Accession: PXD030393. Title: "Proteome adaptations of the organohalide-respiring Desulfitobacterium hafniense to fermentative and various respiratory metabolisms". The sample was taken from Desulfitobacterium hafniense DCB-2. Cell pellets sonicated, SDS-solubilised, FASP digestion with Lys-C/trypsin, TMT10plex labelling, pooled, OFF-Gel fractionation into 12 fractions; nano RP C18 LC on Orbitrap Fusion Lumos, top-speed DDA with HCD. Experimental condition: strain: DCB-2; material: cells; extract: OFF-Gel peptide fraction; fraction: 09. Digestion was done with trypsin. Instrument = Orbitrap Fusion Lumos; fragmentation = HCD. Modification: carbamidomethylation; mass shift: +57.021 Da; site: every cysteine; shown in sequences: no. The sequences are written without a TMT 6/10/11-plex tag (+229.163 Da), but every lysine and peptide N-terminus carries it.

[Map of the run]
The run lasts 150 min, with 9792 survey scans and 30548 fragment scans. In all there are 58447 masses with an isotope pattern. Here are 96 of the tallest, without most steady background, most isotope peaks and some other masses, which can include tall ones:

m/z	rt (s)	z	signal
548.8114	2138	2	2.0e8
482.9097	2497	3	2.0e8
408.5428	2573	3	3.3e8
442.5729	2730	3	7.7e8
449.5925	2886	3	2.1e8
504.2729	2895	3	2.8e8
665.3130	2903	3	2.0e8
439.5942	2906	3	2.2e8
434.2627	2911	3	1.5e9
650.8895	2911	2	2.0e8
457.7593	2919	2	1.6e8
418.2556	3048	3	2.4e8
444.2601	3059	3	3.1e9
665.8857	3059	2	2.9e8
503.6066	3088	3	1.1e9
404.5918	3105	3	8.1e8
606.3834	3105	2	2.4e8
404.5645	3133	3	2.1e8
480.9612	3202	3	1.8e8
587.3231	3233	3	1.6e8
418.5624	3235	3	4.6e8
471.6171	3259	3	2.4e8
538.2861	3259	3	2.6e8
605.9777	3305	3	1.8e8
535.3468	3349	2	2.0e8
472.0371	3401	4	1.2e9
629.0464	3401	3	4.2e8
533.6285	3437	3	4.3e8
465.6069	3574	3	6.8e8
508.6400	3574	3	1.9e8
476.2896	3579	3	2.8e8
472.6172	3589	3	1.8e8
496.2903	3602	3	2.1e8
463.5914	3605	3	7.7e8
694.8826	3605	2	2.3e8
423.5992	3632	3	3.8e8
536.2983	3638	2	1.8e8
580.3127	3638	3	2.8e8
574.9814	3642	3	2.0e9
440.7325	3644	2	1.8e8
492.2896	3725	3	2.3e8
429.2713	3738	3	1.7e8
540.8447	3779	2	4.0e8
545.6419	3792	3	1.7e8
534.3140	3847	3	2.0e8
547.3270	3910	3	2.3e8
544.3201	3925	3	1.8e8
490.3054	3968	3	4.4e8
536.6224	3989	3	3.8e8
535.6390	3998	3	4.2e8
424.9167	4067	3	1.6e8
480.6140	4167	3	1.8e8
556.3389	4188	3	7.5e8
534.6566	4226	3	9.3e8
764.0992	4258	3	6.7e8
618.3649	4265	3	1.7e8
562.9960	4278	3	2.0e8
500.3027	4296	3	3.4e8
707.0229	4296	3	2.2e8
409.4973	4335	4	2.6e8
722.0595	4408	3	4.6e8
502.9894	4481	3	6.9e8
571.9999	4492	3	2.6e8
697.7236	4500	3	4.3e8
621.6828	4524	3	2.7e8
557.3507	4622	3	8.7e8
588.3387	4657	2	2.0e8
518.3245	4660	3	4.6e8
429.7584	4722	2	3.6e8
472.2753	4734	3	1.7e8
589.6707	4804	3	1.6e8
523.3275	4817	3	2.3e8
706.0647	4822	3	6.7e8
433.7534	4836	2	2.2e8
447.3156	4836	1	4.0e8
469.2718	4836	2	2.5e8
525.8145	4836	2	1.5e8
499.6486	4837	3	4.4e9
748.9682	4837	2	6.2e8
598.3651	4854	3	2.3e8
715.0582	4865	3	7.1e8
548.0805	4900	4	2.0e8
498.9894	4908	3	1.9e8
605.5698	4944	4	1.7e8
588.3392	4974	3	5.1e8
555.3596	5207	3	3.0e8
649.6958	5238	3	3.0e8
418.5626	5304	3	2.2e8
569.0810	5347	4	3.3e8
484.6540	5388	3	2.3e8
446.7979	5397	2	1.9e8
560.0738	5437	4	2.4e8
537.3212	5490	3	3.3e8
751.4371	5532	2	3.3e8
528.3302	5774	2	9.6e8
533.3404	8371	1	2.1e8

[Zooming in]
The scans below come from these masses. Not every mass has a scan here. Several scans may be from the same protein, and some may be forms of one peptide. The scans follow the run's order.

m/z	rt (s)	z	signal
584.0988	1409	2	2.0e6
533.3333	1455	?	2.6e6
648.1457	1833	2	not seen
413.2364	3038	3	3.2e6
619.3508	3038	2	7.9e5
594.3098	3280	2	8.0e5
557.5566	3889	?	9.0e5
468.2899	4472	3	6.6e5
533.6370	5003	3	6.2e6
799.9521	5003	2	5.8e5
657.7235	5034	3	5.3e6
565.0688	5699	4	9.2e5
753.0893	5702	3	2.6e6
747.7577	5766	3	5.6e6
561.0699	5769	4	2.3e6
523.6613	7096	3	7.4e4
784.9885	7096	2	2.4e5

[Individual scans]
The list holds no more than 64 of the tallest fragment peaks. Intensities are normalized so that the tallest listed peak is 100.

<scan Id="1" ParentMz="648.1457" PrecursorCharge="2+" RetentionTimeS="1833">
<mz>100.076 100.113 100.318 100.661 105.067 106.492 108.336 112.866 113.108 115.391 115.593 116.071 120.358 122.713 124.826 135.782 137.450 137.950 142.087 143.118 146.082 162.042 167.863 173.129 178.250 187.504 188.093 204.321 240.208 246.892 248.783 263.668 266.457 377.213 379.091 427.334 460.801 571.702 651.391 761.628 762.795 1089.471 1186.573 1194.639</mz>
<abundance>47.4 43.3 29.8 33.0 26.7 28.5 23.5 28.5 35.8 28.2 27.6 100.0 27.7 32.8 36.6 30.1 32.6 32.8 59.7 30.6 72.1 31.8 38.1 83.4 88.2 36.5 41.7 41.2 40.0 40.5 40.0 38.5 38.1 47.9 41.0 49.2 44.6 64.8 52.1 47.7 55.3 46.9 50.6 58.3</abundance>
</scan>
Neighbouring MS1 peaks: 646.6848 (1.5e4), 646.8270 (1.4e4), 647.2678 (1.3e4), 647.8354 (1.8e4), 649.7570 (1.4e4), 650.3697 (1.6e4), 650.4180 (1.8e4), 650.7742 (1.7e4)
ID: unidentified

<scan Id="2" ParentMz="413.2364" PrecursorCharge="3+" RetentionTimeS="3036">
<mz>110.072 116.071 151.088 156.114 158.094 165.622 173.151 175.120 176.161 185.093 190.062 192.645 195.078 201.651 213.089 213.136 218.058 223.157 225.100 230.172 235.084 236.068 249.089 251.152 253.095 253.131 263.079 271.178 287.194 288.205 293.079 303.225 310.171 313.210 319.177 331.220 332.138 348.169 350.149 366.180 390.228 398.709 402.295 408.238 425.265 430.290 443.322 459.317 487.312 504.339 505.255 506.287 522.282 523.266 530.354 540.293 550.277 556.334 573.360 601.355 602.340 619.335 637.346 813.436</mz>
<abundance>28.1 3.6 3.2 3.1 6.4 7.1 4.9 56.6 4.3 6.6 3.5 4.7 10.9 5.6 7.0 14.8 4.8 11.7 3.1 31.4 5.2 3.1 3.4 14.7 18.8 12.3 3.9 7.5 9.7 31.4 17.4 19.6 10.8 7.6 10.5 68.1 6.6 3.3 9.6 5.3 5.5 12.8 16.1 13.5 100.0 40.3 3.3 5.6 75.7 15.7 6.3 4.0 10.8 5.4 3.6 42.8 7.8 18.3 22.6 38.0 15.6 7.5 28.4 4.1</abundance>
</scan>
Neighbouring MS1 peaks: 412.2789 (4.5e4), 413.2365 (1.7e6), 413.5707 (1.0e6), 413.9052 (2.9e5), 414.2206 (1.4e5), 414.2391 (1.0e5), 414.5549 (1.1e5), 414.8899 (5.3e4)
ID: TVGNPDHLR (very high, 99%)
Marked peaks: 110.072 = imm. H, 158.094 = y1-NH3, 175.120 = y1, 185.093 = internal-PD-CO, 213.089 = internal-PD, 213.136 = y3(2+), 223.157 = internal-HL-CO, 225.100 = internal-DH-CO, 230.172 = tag ion, 251.152 = internal-HL, 253.095 = internal-DH, 271.178 = y2-NH3, 288.205 = y2, 303.225 = a1, 310.171 = y5-H2O(2+), 319.177 = y5(2+), 331.220 = b1, 350.149 = internal-PDH, 366.180 = internal-DHL, 402.295 = a2, 408.238 = y3-NH3, 425.265 = y3, 430.290 = b2, 459.317 = a3, 487.312 = b3, 522.282 = y4-H2O, 523.266 = y4-NH3, 540.293 = y4, 573.360 = a4, 601.355 = b4, 619.335 = y5-H2O, 637.346 = y5, 813.436 = b6

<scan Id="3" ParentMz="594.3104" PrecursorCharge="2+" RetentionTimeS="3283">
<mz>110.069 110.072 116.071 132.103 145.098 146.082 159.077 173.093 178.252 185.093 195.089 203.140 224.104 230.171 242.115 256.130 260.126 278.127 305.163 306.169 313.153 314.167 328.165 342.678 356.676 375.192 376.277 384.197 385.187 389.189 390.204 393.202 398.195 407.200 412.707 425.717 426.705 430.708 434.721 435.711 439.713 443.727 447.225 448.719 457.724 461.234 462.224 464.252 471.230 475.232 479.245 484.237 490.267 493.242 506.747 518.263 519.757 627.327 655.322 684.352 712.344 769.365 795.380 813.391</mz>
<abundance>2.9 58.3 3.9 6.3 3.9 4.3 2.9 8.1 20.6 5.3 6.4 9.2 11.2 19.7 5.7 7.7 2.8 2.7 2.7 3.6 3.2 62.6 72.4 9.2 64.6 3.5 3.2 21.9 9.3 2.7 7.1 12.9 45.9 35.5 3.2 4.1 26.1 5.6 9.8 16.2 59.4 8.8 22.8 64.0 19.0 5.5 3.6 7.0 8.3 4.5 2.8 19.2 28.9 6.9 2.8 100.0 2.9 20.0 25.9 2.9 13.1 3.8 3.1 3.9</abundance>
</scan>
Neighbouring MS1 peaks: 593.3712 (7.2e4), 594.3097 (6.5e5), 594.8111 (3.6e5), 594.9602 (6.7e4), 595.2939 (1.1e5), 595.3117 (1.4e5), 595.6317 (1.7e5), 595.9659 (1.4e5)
ID: CGAHGTTAAL (very high, 99%)
Marked peaks: 110.072 = imm. H, 132.103 = y1, 145.098 = internal-TA-CO, 159.077 = internal-GT, 173.093 = internal-TA, 195.089 = internal-HG, 203.140 = y2, 230.171 = tag ion, 242.115 = internal-GTT-H2O, 260.126 = internal-GTT, 356.676 = b5(2+), 390.204 = b1, 398.195 = b6-H2O(2+), 407.200 = b6(2+), 447.225 = b2, 448.719 = b7-H2O(2+), 457.724 = b7(2+), 484.237 = b8-H2O(2+), 490.267 = a3, 493.242 = b8(2+), 518.263 = b3, 519.757 = b9-H2O(2+), 627.327 = a4, 655.322 = b4, 684.352 = a5, 712.344 = b5, 795.380 = b6-H2O, 813.391 = b6

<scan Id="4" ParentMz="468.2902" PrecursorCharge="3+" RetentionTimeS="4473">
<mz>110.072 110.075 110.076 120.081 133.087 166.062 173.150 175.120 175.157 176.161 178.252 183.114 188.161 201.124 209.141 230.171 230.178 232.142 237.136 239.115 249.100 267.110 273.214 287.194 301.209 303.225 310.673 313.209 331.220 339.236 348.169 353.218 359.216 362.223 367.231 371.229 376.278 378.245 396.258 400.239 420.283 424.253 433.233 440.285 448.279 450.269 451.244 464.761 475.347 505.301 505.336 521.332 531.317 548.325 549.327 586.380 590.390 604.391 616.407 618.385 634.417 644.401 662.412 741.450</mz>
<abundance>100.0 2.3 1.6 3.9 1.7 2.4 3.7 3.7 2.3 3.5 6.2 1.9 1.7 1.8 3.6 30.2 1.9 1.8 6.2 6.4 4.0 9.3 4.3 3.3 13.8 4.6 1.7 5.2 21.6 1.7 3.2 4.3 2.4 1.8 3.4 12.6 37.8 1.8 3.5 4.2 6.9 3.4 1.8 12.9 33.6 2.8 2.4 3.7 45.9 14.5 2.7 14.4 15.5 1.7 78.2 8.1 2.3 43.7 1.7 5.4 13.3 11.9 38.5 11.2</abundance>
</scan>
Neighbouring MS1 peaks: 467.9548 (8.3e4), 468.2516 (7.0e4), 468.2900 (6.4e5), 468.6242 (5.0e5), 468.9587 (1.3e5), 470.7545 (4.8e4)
ID: AFTIHEVK (very high, 99%)
Marked peaks: 110.072 = imm. H, 120.081 = imm. F, 230.171 = tag ion, 239.115 = internal-HE-CO, 249.100 = internal-HE-H2O, 267.110 = internal-HE, 273.214 = a1, 301.209 = b1, 362.223 = y4-H2O(2+), 371.229 = y4(2+), 376.278 = y1, 400.239 = b5(2+), 420.283 = a2, 448.279 = b2, 464.761 = b6(2+), 475.347 = y2, 521.332 = a3, 531.317 = b3-H2O, 549.327 = b3, 586.380 = y3-H2O, 604.391 = y3, 634.417 = a4, 644.401 = b4-H2O, 662.412 = b4, 741.450 = y4

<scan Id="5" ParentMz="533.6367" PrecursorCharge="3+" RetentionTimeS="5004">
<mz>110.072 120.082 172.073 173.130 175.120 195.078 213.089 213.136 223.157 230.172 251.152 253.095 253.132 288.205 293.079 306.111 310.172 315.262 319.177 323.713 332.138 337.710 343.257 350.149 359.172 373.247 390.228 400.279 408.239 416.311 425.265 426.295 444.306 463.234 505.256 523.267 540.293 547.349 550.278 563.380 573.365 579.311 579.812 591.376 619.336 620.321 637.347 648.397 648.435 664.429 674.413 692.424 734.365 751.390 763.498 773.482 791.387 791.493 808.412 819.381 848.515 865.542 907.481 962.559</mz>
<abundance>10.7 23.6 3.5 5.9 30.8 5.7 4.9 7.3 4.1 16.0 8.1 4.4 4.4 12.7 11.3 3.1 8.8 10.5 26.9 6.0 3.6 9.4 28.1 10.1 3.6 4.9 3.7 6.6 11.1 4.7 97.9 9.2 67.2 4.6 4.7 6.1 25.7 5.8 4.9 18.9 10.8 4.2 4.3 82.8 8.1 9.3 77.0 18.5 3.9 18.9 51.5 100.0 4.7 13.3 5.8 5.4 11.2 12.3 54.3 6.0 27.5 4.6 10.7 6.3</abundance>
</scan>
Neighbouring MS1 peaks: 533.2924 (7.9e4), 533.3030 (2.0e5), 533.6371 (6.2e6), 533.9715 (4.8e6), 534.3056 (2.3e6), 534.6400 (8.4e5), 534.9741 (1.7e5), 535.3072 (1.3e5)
Compared with scan 2, this peptide measures about 361.20 Da heavier. Recurring here: that scan's y1, y2, y3, y3(2+), y4, y5 and y5(2+). Shifted by that mass: scan 2's b1 to 692.424 (b4 here), b2 to 791.493 (b5 here), b3 to 848.515 (b6 here), b4 to 962.559 (b7 here).
ID: LTFTVGNPDHLR (very high, 99%)
Marked peaks: 110.072 = imm. H, 120.082 = imm. F, 172.073 = internal-GN, 175.120 = y1, 213.089 = internal-PD, 213.136 = y3(2+), 223.157 = internal-HL-CO, 230.172 = tag ion, 251.152 = internal-HL, 253.095 = internal-DH, 288.205 = y2, 310.172 = y5-H2O(2+), 315.262 = a1, 319.177 = y5(2+), 343.257 = b1, 350.149 = internal-PDH, 408.239 = y3-NH3, 416.311 = a2, 425.265 = y3, 426.295 = b2-H2O, 444.306 = b2, 463.234 = internal-PDHL, 523.267 = y4-NH3, 540.293 = y4, 563.380 = a3, 573.365 = b3-H2O, 591.376 = b3, 619.336 = y5-H2O, 620.321 = y5-NH3, 637.347 = y5, 664.429 = a4, 674.413 = b4-H2O, 692.424 = b4, 734.365 = y6-NH3, 751.390 = y6, 763.498 = a5, 773.482 = b5-H2O, 791.387 = y7-NH3, 791.493 = b5, 808.412 = y7, 848.515 = b6, 907.481 = y8, 962.559 = b7

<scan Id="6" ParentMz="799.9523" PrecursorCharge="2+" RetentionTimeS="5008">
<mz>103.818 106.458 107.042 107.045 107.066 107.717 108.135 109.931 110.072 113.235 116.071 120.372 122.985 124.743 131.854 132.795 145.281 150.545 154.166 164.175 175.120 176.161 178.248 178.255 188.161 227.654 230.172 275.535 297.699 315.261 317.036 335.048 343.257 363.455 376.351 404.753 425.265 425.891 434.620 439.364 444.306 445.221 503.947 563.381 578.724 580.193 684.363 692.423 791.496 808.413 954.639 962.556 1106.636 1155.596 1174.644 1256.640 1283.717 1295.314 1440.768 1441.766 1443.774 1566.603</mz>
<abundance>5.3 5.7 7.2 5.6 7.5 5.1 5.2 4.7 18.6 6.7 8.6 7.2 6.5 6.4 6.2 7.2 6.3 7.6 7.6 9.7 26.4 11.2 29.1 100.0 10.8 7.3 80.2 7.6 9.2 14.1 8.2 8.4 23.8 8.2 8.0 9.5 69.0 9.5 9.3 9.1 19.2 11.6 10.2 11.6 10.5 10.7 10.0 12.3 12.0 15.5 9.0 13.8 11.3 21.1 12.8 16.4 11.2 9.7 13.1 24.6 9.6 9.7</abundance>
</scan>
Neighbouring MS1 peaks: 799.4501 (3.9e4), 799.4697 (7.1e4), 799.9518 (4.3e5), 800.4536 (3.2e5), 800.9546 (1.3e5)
Same neutral mass as scan 5, in a different charge state and at about the same time. The peaks in common include that scan's b1, b2, b4, b5, b7, y1, y3 and y7.
ID: LTFTVGNPDHLR (very high, 99%)
Marked peaks: 110.072 = imm. H, 175.120 = y1, 230.172 = tag ion, 315.261 = a1, 343.257 = b1, 425.265 = y3, 444.306 = b2, 563.381 = a3, 692.423 = b4, 791.496 = b5, 808.413 = y7, 962.556 = b7, 1155.596 = y10, 1174.644 = b9, 1256.640 = y11

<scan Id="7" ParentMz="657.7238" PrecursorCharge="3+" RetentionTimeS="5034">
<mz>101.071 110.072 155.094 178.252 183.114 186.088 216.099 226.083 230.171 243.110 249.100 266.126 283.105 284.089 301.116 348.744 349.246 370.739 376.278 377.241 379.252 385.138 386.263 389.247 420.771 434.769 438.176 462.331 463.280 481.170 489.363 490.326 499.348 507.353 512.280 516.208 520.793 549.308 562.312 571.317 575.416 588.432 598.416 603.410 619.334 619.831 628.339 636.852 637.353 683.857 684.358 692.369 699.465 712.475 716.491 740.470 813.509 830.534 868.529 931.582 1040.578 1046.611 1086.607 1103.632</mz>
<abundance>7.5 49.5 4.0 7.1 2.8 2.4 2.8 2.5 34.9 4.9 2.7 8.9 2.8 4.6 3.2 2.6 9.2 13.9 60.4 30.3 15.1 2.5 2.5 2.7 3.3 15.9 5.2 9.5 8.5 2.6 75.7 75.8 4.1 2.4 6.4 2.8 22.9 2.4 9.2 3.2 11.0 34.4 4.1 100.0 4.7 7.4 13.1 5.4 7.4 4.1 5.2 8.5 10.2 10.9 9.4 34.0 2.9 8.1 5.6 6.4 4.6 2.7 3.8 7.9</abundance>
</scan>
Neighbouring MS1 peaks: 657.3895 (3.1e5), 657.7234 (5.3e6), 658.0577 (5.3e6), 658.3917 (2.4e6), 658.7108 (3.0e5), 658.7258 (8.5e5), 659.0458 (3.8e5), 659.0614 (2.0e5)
ID: FLIHQGDTNQVIK (very high, 99%)
Marked peaks: 101.071 = imm. Q, 110.072 = imm. H, 186.088 = internal-QG, 216.099 = internal-TN, 230.171 = tag ion, 243.110 = internal-NQ, 266.126 = internal-HQ, 301.116 = internal-QGD, 349.246 = a1, 370.739 = b4(2+), 376.278 = y1, 377.241 = b1, 434.769 = b5(2+), 438.176 = internal-HQGD, 462.331 = a2, 463.280 = b6(2+), 489.363 = y2, 490.326 = b2, 512.280 = b7-NH3(2+), 520.793 = b7(2+), 562.312 = b8-H2O(2+), 571.317 = b8(2+), 575.416 = a3, 588.432 = y3, 603.410 = b3, 619.334 = b9-H2O(2+), 619.831 = b9-NH3(2+), 628.339 = b9(2+), 683.857 = b10-NH3(2+), 684.358 = b10-NH3(2+) isotope, 692.369 = b10(2+), 699.465 = y4-NH3, 712.475 = a4, 716.491 = y4, 740.470 = b4, 813.509 = y5-NH3, 830.534 = y5, 868.529 = b5, 931.582 = y6, 1040.578 = b7, 1046.611 = y7, 1086.607 = y8-NH3, 1103.632 = y8

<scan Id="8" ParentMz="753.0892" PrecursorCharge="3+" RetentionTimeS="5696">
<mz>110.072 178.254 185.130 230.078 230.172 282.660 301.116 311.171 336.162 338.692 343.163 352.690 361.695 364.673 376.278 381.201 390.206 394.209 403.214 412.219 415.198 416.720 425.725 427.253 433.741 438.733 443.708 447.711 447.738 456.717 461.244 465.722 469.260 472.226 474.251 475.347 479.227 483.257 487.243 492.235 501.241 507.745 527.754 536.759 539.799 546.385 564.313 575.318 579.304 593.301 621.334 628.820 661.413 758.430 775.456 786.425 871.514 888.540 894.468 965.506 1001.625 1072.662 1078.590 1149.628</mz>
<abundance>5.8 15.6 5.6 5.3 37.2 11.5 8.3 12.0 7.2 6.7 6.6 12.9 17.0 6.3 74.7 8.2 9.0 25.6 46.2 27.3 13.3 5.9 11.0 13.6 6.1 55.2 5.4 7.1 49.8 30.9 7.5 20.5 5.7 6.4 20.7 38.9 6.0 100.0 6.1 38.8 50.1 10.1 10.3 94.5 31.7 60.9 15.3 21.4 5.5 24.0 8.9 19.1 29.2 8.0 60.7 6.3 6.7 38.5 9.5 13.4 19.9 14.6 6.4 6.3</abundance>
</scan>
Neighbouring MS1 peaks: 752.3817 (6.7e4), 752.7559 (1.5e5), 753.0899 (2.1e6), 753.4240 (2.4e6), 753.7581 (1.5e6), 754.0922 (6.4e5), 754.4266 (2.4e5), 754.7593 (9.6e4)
ID: CGAH(+15.99)GTTAALALLNDAVK (moderate, 70%)
Marked peaks: 110.072 = imm. H, 185.130 = internal-AL, 230.078 = internal-ND, 230.172 = tag ion, 301.116 = internal-NDA, 336.162 = b4(2+), 343.163 = internal-LND, 364.673 = b5(2+), 376.278 = y1, 390.206 = b1, 415.198 = b6(2+), 456.717 = b7-H2O(2+), 465.722 = b7(2+), 475.347 = y2, 492.235 = b8-H2O(2+), 501.241 = b8(2+), 527.754 = b9-H2O(2+), 536.759 = b9(2+), 546.385 = y3, 593.301 = b10(2+), 628.820 = b11(2+), 661.413 = y4, 758.430 = y5-NH3, 775.456 = y5, 871.514 = y6-NH3, 888.540 = y6, 1001.625 = y7, 1072.662 = y8

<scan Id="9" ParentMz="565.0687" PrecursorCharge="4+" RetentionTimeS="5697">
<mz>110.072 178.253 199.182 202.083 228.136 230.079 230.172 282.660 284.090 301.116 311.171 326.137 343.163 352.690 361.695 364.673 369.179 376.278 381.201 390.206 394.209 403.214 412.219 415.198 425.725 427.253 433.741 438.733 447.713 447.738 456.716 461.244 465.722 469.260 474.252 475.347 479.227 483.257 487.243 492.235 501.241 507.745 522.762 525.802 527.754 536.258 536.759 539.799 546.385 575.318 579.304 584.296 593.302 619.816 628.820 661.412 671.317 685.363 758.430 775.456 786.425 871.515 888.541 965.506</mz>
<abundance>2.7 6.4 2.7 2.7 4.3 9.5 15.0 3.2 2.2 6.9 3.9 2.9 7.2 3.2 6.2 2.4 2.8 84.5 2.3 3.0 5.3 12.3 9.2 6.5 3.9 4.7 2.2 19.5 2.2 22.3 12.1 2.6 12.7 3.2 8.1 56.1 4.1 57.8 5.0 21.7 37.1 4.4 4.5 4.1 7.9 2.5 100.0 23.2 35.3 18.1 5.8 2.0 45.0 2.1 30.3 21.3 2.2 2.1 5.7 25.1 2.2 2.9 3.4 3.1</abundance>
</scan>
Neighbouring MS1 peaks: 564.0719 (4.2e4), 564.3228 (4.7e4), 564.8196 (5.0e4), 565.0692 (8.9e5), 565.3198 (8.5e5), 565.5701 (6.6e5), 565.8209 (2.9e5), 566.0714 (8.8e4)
ID: CGAH(+15.99)GTTAALALLNDAVK (moderate, 70%)
Marked peaks: 110.072 = imm. H, 202.083 = internal-ND-CO, 228.136 = internal-LN, 230.079 = internal-ND, 230.172 = tag ion, 301.116 = internal-NDA, 343.163 = internal-LND, 364.673 = b5(2+), 376.278 = y1, 390.206 = b1, 415.198 = b6(2+), 456.716 = b7-H2O(2+), 465.722 = b7(2+), 475.347 = y2, 492.235 = b8-H2O(2+), 501.241 = b8(2+), 527.754 = b9-H2O(2+), 536.759 = b9(2+), 546.385 = y3, 584.296 = b10-H2O(2+), 593.302 = b10(2+), 619.816 = b11-H2O(2+), 628.820 = b11(2+), 661.412 = y4, 671.317 = b4, 685.363 = b12(2+), 758.430 = y5-NH3, 775.456 = y5, 871.515 = y6-NH3, 888.541 = y6

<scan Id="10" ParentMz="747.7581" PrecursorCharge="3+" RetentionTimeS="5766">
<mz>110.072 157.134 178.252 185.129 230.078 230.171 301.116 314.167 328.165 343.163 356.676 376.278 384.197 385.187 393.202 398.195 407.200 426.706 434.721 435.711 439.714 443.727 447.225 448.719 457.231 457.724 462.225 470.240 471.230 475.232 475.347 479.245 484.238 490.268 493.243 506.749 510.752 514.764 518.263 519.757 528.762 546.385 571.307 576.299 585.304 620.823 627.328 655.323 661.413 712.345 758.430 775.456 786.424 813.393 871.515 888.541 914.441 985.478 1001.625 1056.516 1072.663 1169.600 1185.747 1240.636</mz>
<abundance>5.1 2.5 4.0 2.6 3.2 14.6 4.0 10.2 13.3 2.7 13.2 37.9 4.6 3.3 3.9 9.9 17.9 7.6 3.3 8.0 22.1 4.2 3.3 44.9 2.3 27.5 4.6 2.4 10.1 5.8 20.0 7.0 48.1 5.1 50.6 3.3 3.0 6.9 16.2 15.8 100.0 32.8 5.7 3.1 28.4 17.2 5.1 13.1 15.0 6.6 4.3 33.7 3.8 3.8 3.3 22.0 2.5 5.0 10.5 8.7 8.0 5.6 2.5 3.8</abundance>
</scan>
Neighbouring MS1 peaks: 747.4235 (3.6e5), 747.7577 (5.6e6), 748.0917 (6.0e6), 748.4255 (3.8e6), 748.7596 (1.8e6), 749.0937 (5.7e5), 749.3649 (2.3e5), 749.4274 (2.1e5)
Against scan 3, this peptide measures about 1053.65 Da heavier. The peaks in common include that scan's b3, b4, b5, b5(2+), b6, b6(2+), b7(2+) and b8(2+). Moved by the same mass: that scan's y1 to 1185.747 (y9 here).
ID: CGAHGTTAALALLNDAVK (very high, 99%)
Marked peaks: 110.072 = imm. H, 157.134 = internal-AL-CO, 185.129 = internal-AL, 230.078 = internal-ND, 230.171 = tag ion, 301.116 = internal-NDA, 328.165 = b4(2+), 343.163 = internal-LND, 356.676 = b5(2+), 376.278 = y1, 398.195 = b6-H2O(2+), 407.200 = b6(2+), 447.225 = b2, 448.719 = b7-H2O(2+), 457.724 = b7(2+), 475.347 = y2, 484.238 = b8-H2O(2+), 490.268 = a3, 493.243 = b8(2+), 518.263 = b3, 519.757 = b9-H2O(2+), 528.762 = b9(2+), 546.385 = y3, 576.299 = b10-H2O(2+), 585.304 = b10(2+), 620.823 = b11(2+), 627.328 = a4, 655.323 = b4, 661.413 = y4, 712.345 = b5, 758.430 = y5-NH3, 775.456 = y5, 813.393 = b6, 871.515 = y6-NH3, 888.541 = y6, 914.441 = b7, 985.478 = b8, 1001.625 = y7, 1056.516 = b9, 1072.663 = y8, 1169.600 = b10, 1185.747 = y9, 1240.636 = b11

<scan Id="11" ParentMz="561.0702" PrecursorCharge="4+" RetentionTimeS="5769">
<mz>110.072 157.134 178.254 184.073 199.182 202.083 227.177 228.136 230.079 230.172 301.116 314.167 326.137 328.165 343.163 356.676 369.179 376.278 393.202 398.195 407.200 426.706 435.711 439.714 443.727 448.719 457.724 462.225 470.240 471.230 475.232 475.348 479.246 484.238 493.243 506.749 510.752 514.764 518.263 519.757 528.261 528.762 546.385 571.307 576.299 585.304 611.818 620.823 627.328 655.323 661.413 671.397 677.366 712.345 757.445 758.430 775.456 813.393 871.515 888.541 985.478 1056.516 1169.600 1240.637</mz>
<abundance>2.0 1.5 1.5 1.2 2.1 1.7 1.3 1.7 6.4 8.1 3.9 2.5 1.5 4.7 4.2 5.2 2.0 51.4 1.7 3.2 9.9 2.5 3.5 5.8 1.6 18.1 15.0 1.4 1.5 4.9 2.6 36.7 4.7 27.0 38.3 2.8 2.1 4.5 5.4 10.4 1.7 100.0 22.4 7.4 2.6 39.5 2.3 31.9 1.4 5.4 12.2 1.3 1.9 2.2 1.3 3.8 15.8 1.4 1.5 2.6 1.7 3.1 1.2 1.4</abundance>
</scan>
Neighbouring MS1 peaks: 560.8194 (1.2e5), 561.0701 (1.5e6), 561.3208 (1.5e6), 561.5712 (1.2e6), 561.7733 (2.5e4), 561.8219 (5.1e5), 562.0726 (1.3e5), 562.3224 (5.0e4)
The same neutral mass as scan 10, in a different charge state and at about the same time. Shared peaks include scan 10's b11, b11(2+), y1, y2, y3, y4, y5 and y6.
ID: CGAHGTTAALALLNDAVK (very high, 99%)
Marked peaks: 110.072 = imm. H, 199.182 = internal-LL-CO, 202.083 = internal-ND-CO, 227.177 = internal-LL, 228.136 = internal-LN, 230.079 = internal-ND, 230.172 = tag ion, 301.116 = internal-NDA, 328.165 = b4(2+), 343.163 = internal-LND, 356.676 = b5(2+), 376.278 = y1, 398.195 = b6-H2O(2+), 407.200 = b6(2+), 448.719 = b7-H2O(2+), 457.724 = b7(2+), 475.348 = y2, 484.238 = b8-H2O(2+), 493.243 = b8(2+), 518.263 = b3, 519.757 = b9-H2O(2+), 528.762 = b9(2+), 546.385 = y3, 576.299 = b10-H2O(2+), 585.304 = b10(2+), 611.818 = b11-H2O(2+), 620.823 = b11(2+), 627.328 = a4, 655.323 = b4, 661.413 = y4, 677.366 = b12(2+), 712.345 = b5, 757.445 = y5-H2O, 758.430 = y5-NH3, 775.456 = y5, 813.393 = b6, 871.515 = y6-NH3, 888.541 = y6, 985.478 = b8, 1056.516 = b9, 1169.600 = b10, 1240.637 = b11

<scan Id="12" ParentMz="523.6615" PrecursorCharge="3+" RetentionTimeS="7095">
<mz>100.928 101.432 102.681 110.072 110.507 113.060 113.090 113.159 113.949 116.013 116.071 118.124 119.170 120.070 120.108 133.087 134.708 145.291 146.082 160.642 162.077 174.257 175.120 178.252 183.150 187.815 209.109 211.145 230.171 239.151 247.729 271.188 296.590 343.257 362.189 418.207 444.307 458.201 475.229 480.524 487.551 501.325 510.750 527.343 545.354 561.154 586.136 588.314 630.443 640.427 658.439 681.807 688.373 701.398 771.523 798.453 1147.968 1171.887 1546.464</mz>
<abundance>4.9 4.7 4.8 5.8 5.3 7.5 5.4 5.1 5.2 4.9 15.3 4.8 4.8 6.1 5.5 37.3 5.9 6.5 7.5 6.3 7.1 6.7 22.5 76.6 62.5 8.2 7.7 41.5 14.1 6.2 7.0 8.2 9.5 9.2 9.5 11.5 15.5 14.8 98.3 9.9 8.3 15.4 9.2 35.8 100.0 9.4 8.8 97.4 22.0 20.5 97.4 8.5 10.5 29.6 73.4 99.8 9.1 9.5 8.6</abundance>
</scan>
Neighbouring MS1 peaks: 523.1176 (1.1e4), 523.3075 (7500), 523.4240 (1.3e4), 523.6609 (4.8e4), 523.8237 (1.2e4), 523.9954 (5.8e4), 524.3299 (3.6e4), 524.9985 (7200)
ID: ITTILPILGGGER (very high, 99%)
Marked peaks: 175.120 = y1, 183.150 = internal-LP-CO, 211.145 = internal-LP, 230.171 = tag ion, 343.257 = b1, 418.207 = y4, 444.307 = b2, 458.201 = y5-NH3, 475.229 = y5, 527.343 = b3-H2O, 545.354 = b3, 588.314 = y6, 630.443 = a4, 640.427 = b4-H2O, 658.439 = b4, 701.398 = y7, 771.523 = b5, 798.453 = y8

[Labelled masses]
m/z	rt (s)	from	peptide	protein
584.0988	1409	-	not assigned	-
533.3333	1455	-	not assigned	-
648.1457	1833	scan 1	not assigned	-
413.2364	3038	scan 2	TVGNPDHLR	Peptidase M28 (B8FTW6)
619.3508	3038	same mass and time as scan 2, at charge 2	TVGNPDHLR	Peptidase M28 (B8FTW6)
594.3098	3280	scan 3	CGAHGTTAAL	UPF0210 protein Dhaf_1127 (B8FZW3)
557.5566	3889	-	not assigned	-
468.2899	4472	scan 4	AFTIHEVK	Peptidase M28 (B8FTW6)
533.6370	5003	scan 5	LTFTVGNPDHLR	Peptidase M28 (B8FTW6)
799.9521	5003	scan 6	LTFTVGNPDHLR	Peptidase M28 (B8FTW6)
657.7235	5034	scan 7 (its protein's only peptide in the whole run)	FLIHQGDTNQVIK	Transcriptional regulator, LysR family (B8FZV1) (rests on one peptide)
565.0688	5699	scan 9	CGAH(+15.99)GTTAALALLNDAVK (uncertain)	UPF0210 protein Dhaf_1127 (B8FZW3), if the peptide is right
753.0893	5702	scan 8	CGAH(+15.99)GTTAALALLNDAVK (uncertain)	UPF0210 protein Dhaf_1127 (B8FZW3), if the peptide is right
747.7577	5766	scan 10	CGAHGTTAALALLNDAVK	UPF0210 protein Dhaf_1127 (B8FZW3)
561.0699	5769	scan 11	CGAHGTTAALALLNDAVK	UPF0210 protein Dhaf_1127 (B8FZW3)
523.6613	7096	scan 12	ITTILPILGGGER	codY
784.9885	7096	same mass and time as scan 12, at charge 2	ITTILPILGGGER	codY

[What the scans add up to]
- Scans 2, 4, 5 and 6: 3 peptides of Peptidase M28 (Dhaf_4201, B8FTW6). These scans cover residues 117-124 and 132-143 of its 346 residues.
- Scans 3, 10 and 11: 2 peptides of UPF0210 protein Dhaf_1127 (Dhaf_1127, B8FZW3). These scans cover residues 301-318 of its 455 residues. Scans 8 and 9 may belong here too.